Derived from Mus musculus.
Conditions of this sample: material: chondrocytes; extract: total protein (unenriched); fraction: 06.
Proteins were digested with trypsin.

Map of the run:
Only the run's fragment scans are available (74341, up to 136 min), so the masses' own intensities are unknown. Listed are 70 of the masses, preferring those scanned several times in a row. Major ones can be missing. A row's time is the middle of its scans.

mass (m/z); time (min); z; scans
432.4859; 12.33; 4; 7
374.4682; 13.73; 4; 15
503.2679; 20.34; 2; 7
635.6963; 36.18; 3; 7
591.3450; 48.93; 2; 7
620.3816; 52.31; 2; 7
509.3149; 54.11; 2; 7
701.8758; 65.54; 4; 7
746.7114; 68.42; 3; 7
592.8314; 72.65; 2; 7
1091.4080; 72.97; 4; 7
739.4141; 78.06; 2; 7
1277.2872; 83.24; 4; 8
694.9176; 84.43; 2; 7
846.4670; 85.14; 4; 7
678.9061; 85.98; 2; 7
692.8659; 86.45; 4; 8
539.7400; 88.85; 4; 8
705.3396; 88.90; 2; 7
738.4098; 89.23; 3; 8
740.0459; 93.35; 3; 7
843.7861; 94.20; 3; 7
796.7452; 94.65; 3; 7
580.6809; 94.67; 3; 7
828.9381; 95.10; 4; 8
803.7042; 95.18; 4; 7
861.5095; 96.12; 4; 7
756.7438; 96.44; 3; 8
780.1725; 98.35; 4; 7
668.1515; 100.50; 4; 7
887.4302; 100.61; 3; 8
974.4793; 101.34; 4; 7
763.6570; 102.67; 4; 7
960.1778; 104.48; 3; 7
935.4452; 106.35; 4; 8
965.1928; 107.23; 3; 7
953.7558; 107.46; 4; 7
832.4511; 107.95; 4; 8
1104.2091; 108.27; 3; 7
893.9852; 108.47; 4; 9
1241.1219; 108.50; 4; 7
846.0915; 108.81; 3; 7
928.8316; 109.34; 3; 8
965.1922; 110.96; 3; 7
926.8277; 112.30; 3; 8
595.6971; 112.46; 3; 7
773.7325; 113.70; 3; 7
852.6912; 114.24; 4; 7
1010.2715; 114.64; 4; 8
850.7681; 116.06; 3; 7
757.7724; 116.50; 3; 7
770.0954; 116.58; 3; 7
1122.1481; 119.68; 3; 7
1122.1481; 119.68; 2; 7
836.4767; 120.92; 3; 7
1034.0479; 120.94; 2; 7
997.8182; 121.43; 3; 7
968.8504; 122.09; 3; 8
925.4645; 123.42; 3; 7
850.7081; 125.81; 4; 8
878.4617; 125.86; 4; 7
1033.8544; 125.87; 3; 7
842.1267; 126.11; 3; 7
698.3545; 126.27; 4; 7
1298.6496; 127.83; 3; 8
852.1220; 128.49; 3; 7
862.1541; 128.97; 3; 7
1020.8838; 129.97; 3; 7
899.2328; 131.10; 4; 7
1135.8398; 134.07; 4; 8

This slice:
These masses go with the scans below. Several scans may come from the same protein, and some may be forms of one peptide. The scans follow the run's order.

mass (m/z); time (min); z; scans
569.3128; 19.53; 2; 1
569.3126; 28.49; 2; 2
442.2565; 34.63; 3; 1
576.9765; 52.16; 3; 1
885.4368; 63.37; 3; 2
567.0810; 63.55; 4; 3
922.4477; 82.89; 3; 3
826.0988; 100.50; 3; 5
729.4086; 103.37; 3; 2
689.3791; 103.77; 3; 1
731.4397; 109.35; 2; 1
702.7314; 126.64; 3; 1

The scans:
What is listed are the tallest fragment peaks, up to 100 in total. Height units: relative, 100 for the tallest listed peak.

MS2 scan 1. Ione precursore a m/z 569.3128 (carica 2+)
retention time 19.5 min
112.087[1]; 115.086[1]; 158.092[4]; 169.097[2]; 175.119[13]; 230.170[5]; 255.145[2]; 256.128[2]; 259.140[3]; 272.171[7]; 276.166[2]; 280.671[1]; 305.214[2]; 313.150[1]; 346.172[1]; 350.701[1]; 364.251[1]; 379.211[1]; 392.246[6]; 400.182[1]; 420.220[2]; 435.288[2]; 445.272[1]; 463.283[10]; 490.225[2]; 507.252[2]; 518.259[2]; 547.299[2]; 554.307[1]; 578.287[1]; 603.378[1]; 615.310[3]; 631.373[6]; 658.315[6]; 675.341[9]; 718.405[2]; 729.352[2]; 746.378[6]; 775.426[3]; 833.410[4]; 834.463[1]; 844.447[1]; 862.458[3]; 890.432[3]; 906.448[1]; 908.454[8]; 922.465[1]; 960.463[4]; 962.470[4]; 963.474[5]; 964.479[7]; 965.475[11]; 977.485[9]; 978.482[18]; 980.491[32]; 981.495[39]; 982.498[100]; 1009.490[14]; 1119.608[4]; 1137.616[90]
Fragment assignments: 175.12 y1; 276.17 y2; 420.22 y4; 507.25 y5; 578.29 y6; 675.34 y7; 746.38 y8; 392.25 b1; 463.28 b2; 631.37 b4; 718.41 b5; 775.43 b6; 862.46 b7; 158.09 y1-NH3; 259.14 y2-NH3; 346.17 y3-NH3; 490.23 y5-NH3; 658.32 y7-NH3; 729.35 y8-NH3; 445.27 b2-H2O; 844.45 b7-H2O; 364.25 a1; 435.29 a2; 603.38 a4; 834.46 a7; 1137.62 precursor; 112.09 Imm-R-NH3; 305.21 intact tag
Interpretation: [TMTpro]-SAPASGSTR (confidence 99%)

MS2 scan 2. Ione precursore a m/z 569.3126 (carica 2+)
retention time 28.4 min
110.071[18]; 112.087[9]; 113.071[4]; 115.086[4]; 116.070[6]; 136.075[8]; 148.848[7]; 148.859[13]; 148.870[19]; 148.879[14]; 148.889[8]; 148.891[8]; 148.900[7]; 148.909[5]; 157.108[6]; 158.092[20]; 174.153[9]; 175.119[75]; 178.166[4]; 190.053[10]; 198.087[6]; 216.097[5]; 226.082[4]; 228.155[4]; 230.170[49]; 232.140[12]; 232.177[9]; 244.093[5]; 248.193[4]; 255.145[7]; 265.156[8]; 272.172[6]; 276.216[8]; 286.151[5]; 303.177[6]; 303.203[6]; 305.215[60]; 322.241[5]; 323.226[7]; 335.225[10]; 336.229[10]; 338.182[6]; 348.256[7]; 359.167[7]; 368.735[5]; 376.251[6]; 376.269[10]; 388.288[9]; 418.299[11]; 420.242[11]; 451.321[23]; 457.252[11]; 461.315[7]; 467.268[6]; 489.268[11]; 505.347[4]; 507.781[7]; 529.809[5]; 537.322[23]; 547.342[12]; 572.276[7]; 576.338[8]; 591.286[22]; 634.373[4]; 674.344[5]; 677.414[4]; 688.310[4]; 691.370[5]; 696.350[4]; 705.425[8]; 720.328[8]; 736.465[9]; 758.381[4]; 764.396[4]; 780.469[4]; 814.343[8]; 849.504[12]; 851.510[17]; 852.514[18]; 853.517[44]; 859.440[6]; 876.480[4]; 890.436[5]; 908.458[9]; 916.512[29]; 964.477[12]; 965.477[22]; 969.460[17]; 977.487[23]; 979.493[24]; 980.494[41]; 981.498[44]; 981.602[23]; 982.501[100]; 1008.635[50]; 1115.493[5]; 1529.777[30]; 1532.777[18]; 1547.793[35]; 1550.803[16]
Fragment assignments: 175.12 y1; 591.29 y5; 720.33 y6; 418.30 b1; 547.34 b2; 634.37 b3; 876.48 b5; 157.11 y1-H2O; 158.09 y1-NH3; 359.17 y3-NH3; 112.09 Imm-R-NH3; 305.22 intact tag
Interpretation: [TMTpro]-IESQNSR (confidence 90%)

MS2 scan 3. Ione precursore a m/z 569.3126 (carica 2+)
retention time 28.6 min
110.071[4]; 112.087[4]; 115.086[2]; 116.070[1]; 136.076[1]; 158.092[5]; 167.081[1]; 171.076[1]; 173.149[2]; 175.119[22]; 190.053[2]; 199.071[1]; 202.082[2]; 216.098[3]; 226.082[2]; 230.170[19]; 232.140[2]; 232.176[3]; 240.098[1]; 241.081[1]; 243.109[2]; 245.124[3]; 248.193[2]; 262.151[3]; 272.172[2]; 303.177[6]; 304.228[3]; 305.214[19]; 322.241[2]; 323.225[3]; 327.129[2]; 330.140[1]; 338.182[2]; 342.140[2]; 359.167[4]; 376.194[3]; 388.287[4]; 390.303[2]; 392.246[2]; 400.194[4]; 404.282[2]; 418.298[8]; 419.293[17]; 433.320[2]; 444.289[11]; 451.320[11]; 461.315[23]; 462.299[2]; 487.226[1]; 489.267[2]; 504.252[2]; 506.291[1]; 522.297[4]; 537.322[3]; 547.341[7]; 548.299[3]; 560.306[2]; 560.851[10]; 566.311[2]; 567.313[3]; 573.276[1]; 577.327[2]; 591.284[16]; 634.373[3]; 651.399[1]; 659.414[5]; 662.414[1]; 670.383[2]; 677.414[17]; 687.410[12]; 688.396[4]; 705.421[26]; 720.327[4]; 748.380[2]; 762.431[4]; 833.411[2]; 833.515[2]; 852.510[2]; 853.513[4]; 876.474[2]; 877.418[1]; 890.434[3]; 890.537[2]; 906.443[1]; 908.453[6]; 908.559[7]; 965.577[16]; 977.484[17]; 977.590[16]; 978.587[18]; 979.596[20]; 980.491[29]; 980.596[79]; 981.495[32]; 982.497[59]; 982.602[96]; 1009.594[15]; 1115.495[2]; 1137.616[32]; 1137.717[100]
The same precursor as scan 2 and at about the same time. Recurring here: that scan's b1, b2, b3, b5, y1, y5 and y6.
Fragment assignments: 175.12 y1; 262.15 y2; 376.19 y3; 504.25 y4; 591.28 y5; 720.33 y6; 418.30 b1; 547.34 b2; 634.37 b3; 762.43 b4; 876.47 b5; 158.09 y1-NH3; 245.12 y2-NH3; 359.17 y3-NH3; 487.23 y4-NH3; 573.28 y5-H2O; 390.30 a1; 560.31 precursor-H2O 2+; 1137.62 precursor; 112.09 Imm-R-NH3; 305.21 intact tag
Interpretation: [TMTpro]-IESQNSR (confidence 90%)

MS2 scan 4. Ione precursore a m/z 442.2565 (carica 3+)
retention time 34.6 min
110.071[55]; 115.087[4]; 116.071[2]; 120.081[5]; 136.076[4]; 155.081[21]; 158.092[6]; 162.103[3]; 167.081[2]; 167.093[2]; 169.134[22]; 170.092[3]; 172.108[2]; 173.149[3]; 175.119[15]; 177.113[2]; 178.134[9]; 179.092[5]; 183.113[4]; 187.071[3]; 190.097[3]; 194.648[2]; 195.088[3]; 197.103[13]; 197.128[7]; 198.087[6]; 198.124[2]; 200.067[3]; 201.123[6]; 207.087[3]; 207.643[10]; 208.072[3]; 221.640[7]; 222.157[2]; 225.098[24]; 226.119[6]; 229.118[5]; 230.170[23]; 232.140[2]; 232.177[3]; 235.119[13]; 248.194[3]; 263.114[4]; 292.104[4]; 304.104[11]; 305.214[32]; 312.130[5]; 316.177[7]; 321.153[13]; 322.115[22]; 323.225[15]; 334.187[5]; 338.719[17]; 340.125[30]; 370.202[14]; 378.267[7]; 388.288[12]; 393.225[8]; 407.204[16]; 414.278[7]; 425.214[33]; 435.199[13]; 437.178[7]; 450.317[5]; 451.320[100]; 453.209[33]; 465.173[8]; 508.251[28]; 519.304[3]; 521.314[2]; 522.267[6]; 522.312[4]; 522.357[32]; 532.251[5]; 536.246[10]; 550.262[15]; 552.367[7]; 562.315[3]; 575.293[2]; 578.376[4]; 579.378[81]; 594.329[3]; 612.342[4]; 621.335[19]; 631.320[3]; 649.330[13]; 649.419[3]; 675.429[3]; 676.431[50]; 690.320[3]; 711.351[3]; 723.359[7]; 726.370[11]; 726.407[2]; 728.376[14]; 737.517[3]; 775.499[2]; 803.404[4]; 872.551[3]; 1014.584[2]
Fragment assignments: 451.32 y1; 522.36 y2; 579.38 y3; 676.43 y4; 338.72 y4 2+; 775.50 y5; 872.55 y6; 229.12 b2; 453.21 b4; 550.26 b5; 649.33 b6; 803.40 b8; 435.20 b4-H2O; 532.25 b5-H2O; 631.32 b6-H2O; 728.38 b7-H2O; 201.12 a2; 425.21 a4; 522.27 a5; 621.34 a6; 155.08 int PG; 169.13 int PV-CO; 197.10 int SH-CO; 197.13 int PV; 207.09 int SH-H2O; 225.10 int SH; 226.12 int PGA; 235.12 int HP; 322.12 int DSH-H2O; 334.19 int HPV; 340.13 int DSH; 437.18 int DSHP; 110.07 Imm-H; 305.21 intact tag
Interpretation: IDSHPVPGAK[TMTpro] (confidence 99%)

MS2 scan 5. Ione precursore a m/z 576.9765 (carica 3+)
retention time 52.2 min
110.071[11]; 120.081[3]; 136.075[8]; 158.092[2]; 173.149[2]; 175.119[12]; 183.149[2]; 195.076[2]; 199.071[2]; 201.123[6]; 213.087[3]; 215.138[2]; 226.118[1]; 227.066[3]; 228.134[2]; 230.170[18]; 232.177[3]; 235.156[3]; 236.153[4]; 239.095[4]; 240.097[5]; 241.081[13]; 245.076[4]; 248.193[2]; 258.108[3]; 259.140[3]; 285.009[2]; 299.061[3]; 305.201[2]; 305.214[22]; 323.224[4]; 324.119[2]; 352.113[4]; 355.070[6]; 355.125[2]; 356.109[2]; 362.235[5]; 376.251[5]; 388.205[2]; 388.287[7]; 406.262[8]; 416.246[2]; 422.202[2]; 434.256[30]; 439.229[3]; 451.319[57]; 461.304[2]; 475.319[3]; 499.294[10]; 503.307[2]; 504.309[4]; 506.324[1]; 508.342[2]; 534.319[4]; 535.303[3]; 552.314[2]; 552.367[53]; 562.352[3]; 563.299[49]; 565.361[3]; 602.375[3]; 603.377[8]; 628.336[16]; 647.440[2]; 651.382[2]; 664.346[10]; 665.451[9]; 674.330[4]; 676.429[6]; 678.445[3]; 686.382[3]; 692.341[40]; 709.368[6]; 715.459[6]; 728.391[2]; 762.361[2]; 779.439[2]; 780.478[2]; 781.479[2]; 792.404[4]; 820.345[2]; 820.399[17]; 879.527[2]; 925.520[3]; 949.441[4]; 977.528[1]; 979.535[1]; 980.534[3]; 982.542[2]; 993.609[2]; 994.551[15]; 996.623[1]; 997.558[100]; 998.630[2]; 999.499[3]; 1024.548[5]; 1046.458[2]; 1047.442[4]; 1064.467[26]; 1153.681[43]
Fragment assignments: 451.32 y1; 552.37 y2; 665.45 y3; 780.48 y4; 434.26 b1; 563.30 b2; 692.34 b3; 820.40 b4; 949.44 b5; 1064.47 b6; 647.44 y3-H2O; 674.33 b3-H2O; 1046.46 b6-H2O; 1047.44 b6-NH3; 406.26 a1; 535.30 a2; 664.35 a3; 792.40 a4; 215.14 int LT; 227.07 int ED-H2O; 240.10 int EQ-H2O; 245.08 int ED; 258.11 int EQ; 305.21 intact tag; 781.48 y4 isotope
Interpretation: [TMTpro]-EEEQEDLTK[TMTpro] (confidence 99%)
Probable second peptide in the scan: [TMTpro]-AQVIYTR/2 at m/z 577.85, with 175.12 y1; 439.23 y3; 504.31 b2; 552.31 y4; 603.38 b3; 651.38 y5; 779.44 y6; 879.53 b5

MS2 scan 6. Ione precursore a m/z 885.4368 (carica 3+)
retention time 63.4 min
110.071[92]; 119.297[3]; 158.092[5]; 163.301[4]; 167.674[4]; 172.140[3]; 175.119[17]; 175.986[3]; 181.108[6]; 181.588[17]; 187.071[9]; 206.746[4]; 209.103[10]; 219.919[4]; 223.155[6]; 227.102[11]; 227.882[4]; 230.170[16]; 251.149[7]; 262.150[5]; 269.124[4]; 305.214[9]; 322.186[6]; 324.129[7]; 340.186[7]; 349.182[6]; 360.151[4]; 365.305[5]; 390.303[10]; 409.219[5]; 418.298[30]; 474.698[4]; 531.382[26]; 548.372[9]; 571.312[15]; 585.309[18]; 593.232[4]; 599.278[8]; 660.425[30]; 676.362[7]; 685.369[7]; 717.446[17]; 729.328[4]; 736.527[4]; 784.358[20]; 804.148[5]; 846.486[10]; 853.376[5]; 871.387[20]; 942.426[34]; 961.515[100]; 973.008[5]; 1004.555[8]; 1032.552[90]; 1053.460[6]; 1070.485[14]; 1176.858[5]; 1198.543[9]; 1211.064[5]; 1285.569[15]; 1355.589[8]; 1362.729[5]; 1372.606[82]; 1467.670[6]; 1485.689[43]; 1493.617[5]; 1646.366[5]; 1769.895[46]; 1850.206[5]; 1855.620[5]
Fragment assignments: 175.12 y1; 262.15 y2; 349.18 y3; 599.28 y5; 784.36 y7; 871.39 y8; 942.43 y9; 1070.49 y10; 1198.54 y11; 1285.57 y12; 1372.61 y13; 1485.69 y14; 418.30 b1; 531.38 b2; 660.43 b3; 717.45 b4; 846.49 b5; 961.52 b6; 1032.55 b7; 585.31 b8 2+; 685.37 b10 2+; 158.09 y1-NH3; 853.38 y8-H2O; 1053.46 y10-NH3; 1355.59 y13-NH3; 1467.67 y14-H2O; 676.36 b10-H2O 2+; 390.30 a1; 1004.56 a7; 181.11 int AH-CO; 187.07 int EG; 209.10 int AH; 223.16 int HL-CO; 251.15 int HL; 322.19 int AHL; 324.13 int DAH; 360.15 int SGQS; 409.22 int AHLS; 110.07 Imm-H; 305.21 intact tag
Interpretation: [TMTpro]-LLEGEDAHLSSQQASGQSYSSR (confidence 99%)

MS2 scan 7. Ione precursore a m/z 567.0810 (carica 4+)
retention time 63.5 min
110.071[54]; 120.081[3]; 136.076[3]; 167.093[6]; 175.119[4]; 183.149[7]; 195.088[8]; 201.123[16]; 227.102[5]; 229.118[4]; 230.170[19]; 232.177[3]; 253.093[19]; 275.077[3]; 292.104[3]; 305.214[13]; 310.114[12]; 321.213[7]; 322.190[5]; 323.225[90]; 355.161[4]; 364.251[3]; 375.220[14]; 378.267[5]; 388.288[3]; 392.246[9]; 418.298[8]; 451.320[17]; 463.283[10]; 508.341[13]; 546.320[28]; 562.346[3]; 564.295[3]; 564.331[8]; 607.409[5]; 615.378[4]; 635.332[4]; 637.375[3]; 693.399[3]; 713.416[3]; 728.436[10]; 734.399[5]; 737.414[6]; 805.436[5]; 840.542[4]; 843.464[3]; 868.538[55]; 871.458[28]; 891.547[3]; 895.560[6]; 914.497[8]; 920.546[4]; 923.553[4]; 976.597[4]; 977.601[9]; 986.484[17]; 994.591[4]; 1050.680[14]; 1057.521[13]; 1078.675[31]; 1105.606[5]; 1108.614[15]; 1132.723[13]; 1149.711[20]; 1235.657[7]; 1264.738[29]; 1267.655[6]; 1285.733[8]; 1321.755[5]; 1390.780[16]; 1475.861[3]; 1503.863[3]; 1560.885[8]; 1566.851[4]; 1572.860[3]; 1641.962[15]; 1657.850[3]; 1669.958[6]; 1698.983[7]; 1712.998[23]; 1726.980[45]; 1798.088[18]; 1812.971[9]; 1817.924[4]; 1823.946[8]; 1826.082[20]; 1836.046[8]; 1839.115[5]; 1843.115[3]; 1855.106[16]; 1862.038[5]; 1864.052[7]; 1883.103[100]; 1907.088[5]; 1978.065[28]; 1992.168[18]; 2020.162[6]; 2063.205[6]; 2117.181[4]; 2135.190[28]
Fragment assignments: none
Interpretation: no peptide assigned

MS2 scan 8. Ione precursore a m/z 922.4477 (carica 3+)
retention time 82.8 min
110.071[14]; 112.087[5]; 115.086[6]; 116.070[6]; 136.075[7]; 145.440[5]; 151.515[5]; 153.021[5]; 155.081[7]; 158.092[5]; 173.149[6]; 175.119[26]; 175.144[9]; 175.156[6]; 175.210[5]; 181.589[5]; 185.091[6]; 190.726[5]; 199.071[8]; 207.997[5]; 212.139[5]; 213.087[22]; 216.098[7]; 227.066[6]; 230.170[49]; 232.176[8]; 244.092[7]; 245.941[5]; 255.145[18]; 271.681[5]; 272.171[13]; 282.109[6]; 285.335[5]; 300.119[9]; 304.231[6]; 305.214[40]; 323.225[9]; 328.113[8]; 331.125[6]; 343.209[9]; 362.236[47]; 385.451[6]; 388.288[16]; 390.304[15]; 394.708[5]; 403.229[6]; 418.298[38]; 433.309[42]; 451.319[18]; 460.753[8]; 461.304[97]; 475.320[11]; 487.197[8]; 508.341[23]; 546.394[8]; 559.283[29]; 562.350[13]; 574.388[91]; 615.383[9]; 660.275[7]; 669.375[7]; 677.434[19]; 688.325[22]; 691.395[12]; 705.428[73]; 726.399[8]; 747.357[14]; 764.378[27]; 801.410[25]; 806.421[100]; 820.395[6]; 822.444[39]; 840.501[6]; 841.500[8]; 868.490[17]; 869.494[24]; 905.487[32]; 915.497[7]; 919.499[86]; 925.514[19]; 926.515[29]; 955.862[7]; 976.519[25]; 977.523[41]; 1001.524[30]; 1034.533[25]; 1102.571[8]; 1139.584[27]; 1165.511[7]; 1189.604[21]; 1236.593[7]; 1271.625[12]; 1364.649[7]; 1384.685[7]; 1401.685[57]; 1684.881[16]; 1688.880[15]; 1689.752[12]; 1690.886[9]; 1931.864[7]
Fragment assignments: 175.12 y1; 272.17 y2; 343.21 y3; 559.28 y5; 688.33 y6; 801.41 y7; 1001.52 y9; 1102.57 y10; 1189.60 y11; 1401.69 y13; 418.30 b1; 475.32 b2; 562.35 b3; 691.40 b4; 806.42 b5; 905.49 b6; 1034.53 b7; 1364.65 b10; 158.09 y1-NH3; 255.15 y2-NH3; 1165.51 y22-H2O 2+; 390.30 a1; 282.11 int PDS-H2O; 300.12 int PDS; 328.11 int DPD; 331.13 int SQD; 112.09 Imm-R-NH3; 305.21 intact tag
Interpretation: [TMTpro]-LGSEDVESQDPDSTSLLESEAPR (confidence 99%)

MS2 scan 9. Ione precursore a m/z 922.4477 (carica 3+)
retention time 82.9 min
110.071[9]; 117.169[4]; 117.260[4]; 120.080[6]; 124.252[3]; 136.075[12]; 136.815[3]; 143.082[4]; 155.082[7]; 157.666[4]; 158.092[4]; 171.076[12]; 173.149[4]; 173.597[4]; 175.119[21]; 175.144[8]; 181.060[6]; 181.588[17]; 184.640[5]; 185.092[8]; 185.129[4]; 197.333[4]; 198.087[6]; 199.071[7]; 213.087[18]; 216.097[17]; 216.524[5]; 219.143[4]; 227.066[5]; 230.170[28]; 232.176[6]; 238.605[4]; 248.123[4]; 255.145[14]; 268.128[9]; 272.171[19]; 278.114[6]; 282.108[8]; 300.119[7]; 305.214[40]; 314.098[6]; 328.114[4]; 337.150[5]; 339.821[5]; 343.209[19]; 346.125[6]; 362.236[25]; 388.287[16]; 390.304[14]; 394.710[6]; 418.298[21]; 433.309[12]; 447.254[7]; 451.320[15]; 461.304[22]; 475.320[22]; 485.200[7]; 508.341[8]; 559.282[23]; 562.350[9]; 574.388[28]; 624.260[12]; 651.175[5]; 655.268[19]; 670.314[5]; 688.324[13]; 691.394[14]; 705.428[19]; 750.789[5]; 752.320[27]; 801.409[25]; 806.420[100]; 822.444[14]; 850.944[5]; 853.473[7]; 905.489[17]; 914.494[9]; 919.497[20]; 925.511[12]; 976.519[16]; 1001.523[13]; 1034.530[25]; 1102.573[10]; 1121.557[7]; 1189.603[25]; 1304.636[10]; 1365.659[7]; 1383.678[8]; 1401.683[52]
The same precursor as scan 8 and at about the same time. The peaks in common include that scan's y3, y5, y6, y7, y9, y10, y11 and y13.
Fragment assignments: 175.12 y1; 272.17 y2; 343.21 y3; 559.28 y5; 688.32 y6; 801.41 y7; 914.49 y8; 1001.52 y9; 1102.57 y10; 1189.60 y11; 1304.64 y12; 1401.68 y13; 418.30 b1; 475.32 b2; 562.35 b3; 691.39 b4; 806.42 b5; 905.49 b6; 1034.53 b7; 1121.56 b8; 158.09 y1-NH3; 255.15 y2-NH3; 670.31 y6-H2O; 1383.68 y13-H2O; 390.30 a1; 185.09 int DP-CO; 198.09 int SQ-H2O; 213.09 int DP; 216.10 int SQ; 282.11 int PDS-H2O; 300.12 int PDS; 328.11 int DPD; 346.13 int ESE; 305.21 intact tag
Interpretation: [TMTpro]-LGSEDVESQDPDSTSLLESEAPR (confidence 99%)

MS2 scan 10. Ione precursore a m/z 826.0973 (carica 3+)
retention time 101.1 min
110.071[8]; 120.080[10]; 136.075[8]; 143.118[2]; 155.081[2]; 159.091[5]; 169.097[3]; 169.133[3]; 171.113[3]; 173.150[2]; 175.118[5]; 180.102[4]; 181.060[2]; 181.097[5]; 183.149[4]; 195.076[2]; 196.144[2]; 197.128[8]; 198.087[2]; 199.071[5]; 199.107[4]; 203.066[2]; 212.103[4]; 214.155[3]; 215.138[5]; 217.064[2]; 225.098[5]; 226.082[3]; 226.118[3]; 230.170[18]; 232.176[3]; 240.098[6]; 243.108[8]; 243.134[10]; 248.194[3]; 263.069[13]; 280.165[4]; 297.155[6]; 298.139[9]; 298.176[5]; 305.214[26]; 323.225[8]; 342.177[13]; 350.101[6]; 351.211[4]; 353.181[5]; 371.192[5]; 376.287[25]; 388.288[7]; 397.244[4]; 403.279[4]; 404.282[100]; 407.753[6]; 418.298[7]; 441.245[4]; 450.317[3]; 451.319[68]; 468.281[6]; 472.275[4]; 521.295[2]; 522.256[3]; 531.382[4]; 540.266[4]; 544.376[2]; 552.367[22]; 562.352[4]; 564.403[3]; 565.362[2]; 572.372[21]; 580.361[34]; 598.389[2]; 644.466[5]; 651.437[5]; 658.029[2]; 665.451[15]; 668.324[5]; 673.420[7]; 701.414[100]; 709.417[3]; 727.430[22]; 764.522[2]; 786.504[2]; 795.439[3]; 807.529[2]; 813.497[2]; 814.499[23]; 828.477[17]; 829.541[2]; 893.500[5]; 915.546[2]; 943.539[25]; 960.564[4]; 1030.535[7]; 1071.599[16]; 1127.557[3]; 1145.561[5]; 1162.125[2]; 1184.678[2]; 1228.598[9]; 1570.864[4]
Fragment assignments: 451.32 y1; 580.36 y2; 727.43 y3; 828.48 y4; 1030.54 y6; 1145.56 y7; 404.28 b1; 572.37 b3; 701.41 b4; 814.50 b5; 943.54 b6; 1071.60 b7; 1184.68 b8; 562.35 y2-H2O; 709.42 y3-H2O; 1127.56 y7-H2O; 1228.60 y8-CH4SO; 376.29 a1; 544.38 a3; 673.42 a4; 786.50 a5; 915.55 a6; 169.10 int PA; 203.07 int DS; 215.14 int EL-CO; 243.13 int EL; 263.07 int M[Oxidation]D; 298.14 int PAE; 350.10 int M[Oxidation]DS; 353.18 int LEQ-H2O; 371.19 int LEQ; 540.27 int PAELE; 668.32 int PAELEQ; 120.08 Imm-F; 305.21 intact tag
Interpretation: [TMTpro]-VPAELEQIM[Oxidation]DSDTFEK[TMTpro] (confidence 99%)

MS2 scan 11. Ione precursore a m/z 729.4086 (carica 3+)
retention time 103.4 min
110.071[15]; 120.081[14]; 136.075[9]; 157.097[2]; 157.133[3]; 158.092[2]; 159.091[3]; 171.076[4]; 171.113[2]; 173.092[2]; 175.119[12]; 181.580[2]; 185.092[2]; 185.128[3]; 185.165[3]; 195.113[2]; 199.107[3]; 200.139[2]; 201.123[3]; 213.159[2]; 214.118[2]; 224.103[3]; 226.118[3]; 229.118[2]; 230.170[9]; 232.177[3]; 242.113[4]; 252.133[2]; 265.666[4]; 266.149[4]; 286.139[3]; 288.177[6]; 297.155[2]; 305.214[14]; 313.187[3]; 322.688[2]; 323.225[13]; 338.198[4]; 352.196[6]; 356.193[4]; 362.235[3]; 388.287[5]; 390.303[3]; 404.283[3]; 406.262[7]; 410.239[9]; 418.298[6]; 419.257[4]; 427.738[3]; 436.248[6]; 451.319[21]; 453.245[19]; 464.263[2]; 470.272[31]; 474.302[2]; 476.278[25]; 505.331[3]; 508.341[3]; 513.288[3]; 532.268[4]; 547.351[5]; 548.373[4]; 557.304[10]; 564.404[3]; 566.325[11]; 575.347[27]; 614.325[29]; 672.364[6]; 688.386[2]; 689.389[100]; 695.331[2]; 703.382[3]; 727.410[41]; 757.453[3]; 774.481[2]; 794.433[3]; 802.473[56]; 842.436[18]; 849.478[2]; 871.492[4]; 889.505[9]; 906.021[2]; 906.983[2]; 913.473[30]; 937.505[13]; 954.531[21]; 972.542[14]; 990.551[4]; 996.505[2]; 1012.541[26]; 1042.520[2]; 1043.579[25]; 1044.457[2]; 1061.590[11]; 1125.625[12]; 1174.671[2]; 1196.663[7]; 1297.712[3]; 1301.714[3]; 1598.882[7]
Fragment assignments: 175.12 y1; 470.27 y4; 557.30 y5; 614.33 y6; 727.41 y7; 842.44 y8; 913.47 y9; 1012.54 y10; 1125.63 y11; 1196.66 y12; 1297.71 y13; 362.24 b1; 476.28 b2; 575.35 b3; 689.39 b4; 802.47 b5; 889.51 b6; 990.55 b7; 1061.59 b8; 1174.67 b9; 158.09 y1-NH3; 356.19 y3-NH3; 453.25 y4-NH3; 672.36 b4-NH3; 871.49 b6-H2O; 972.54 b7-H2O; 1043.58 b8-H2O; 547.35 a3; 774.48 a5; 157.10 int SP-CO; 157.13 int AI-CO; 171.11 int VA; 173.09 int TA; 185.09 int SP; 185.13 int AI; 185.17 int IV-CO; 195.11 int PP; 199.11 int PT; 201.12 int LS; 213.16 int IV; 214.12 int NV; 224.10 int GSP-H2O; 229.12 int DL; 242.11 int GSP; 286.14 int VAD; 305.21 intact tag
Interpretation: [TMTpro]-GNVNLSTAIVADLGSPPTR (confidence 99%)

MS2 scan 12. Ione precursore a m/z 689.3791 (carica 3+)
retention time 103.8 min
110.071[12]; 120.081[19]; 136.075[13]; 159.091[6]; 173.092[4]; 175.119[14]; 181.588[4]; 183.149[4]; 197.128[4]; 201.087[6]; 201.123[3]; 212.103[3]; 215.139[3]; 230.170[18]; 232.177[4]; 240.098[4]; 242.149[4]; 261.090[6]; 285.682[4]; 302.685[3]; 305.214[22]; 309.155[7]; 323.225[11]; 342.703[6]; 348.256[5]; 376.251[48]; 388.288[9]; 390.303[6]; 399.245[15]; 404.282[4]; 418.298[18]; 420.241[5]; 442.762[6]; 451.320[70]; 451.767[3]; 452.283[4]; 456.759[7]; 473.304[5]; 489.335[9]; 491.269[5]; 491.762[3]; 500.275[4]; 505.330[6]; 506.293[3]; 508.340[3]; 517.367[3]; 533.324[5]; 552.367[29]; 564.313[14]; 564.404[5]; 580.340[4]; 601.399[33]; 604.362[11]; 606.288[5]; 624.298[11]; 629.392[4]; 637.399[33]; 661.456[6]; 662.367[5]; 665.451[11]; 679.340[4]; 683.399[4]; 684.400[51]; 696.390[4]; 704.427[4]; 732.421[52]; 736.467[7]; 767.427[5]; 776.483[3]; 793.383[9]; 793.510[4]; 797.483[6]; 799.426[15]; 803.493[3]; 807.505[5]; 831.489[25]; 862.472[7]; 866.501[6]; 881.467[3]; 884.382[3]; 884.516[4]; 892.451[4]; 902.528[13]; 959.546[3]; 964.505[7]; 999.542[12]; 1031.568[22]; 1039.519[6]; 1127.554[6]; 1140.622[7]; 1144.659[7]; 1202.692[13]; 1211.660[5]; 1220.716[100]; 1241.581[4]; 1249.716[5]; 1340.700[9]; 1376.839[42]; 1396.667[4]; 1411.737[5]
Fragment assignments: 451.32 y1; 637.40 y2; 736.47 y3; 807.51 y4; 376.25 b1; 473.30 b2; 684.40 b4; 797.48 b5; 884.52 b6; 999.54 b7; 866.50 b6-H2O; 348.26 a1; 309.16 int PPN; 624.30 int PPNISD; 159.09 Imm-W; 305.21 intact tag
Interpretation: [TMTpro]-APPNISDMEAVWK[TMTpro] (confidence 99%)

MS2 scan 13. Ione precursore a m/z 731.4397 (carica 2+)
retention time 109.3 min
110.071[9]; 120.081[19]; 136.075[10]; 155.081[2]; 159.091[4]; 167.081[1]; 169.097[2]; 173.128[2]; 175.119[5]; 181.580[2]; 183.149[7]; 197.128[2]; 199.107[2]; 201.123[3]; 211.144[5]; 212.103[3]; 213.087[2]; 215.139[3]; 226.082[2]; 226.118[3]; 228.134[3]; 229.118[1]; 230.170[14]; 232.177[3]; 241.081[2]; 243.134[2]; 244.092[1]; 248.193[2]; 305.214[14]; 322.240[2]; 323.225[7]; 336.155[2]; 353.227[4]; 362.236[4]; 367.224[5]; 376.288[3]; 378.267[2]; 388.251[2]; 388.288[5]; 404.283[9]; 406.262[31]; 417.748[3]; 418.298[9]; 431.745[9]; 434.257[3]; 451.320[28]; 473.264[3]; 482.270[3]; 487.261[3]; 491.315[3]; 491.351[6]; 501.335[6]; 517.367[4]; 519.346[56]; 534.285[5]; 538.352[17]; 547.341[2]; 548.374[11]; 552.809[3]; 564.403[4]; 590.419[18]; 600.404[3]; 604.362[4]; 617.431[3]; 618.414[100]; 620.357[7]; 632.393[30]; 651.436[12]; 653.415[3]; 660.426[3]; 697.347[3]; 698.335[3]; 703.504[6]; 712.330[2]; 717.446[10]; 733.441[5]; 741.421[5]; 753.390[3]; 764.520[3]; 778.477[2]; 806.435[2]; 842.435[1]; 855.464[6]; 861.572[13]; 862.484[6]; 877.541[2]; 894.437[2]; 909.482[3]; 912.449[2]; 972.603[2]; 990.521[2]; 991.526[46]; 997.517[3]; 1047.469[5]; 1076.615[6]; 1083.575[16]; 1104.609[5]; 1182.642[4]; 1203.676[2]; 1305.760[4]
Fragment assignments: none
Interpretation: no confident match

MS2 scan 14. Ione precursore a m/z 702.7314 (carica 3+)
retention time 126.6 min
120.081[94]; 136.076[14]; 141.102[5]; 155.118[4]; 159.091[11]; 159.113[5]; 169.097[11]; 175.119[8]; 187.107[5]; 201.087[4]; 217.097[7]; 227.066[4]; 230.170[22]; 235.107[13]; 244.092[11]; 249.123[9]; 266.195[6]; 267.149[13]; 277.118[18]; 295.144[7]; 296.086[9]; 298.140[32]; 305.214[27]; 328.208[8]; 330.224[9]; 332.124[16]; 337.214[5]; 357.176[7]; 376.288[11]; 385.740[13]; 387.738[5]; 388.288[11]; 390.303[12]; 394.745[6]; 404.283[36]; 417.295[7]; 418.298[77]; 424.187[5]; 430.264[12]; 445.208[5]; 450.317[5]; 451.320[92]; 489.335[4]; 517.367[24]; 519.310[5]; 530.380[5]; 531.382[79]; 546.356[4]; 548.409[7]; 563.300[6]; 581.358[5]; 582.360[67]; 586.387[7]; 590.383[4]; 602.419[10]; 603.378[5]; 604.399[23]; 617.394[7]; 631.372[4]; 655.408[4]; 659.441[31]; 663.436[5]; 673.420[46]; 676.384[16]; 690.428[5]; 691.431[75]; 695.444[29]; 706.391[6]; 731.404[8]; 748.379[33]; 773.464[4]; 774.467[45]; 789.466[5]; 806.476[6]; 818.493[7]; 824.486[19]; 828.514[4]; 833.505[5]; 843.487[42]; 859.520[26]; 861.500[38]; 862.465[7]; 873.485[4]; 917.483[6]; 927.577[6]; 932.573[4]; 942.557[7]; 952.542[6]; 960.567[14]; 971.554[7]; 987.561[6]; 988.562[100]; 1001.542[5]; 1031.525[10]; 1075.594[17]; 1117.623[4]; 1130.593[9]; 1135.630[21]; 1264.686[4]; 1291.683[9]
Fragment assignments: 451.32 y1; 582.36 y2; 695.44 y3; 824.49 y4; 971.55 y5; 404.28 b1; 517.37 b2; 604.40 b3; 691.43 b4; 859.52 b6; 988.56 b7; 1135.63 b8; 806.48 y4-H2O; 586.39 b3-H2O; 673.42 b4-H2O; 1117.62 b8-H2O; 1264.69 b9-H2O; 376.29 a1; 663.44 a4; 960.57 a7; 141.10 int PA-CO; 169.10 int PA; 201.09 int AE; 249.12 int EF-CO; 267.15 int FF-CO; 277.12 int EF; 295.14 int FF; 298.14 int PAE; 424.19 int EFF; 445.21 int PAEF; 120.08 Imm-F; 305.21 intact tag
Interpretation: [TMTpro]-VLSSPAEFFELMK[TMTpro] (confidence 99%)

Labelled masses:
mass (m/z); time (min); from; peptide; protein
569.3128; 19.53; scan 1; [TMTpro]-SAPASGSTR; Trim47
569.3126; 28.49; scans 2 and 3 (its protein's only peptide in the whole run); [TMTpro]-IESQNSR; Mdc1 (rests on one peptide)
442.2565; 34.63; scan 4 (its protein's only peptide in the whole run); IDSHPVPGAK[TMTpro]; Susd5 (rests on one peptide)
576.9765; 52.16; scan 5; [TMTpro]-EEEQEDLTK[TMTpro]; Smarcc2
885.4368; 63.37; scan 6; [TMTpro]-LLEGEDAHLSSQQASGQSYSSR; KRT16 of Homo sapiens (or a close relative), a contaminant
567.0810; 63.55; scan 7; unknown; -
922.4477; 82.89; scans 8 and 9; [TMTpro]-LGSEDVESQDPDSTSLLESEAPR; Trim47
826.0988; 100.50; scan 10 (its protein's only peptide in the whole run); [TMTpro]-VPAELEQIM[Oxidation]DSDTFEK[TMTpro]; Zmpste24 (rests on one peptide)
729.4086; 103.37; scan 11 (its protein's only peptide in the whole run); [TMTpro]-GNVNLSTAIVADLGSPPTR; Mfsd10 (rests on one peptide)
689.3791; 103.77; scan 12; [TMTpro]-APPNISDMEAVWK[TMTpro]; Vapa
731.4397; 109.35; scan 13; unknown; -
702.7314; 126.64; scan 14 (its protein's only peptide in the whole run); [TMTpro]-VLSSPAEFFELMK[TMTpro]; Pgs1 (rests on one peptide)

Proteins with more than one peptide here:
- Scans 1, 8 and 9: 2 peptides of E3 ubiquitin-protein ligase TRIM47 (Trim47, Q8C0E3). These scans cover residues 89-97 and 401-423 of its 641 residues.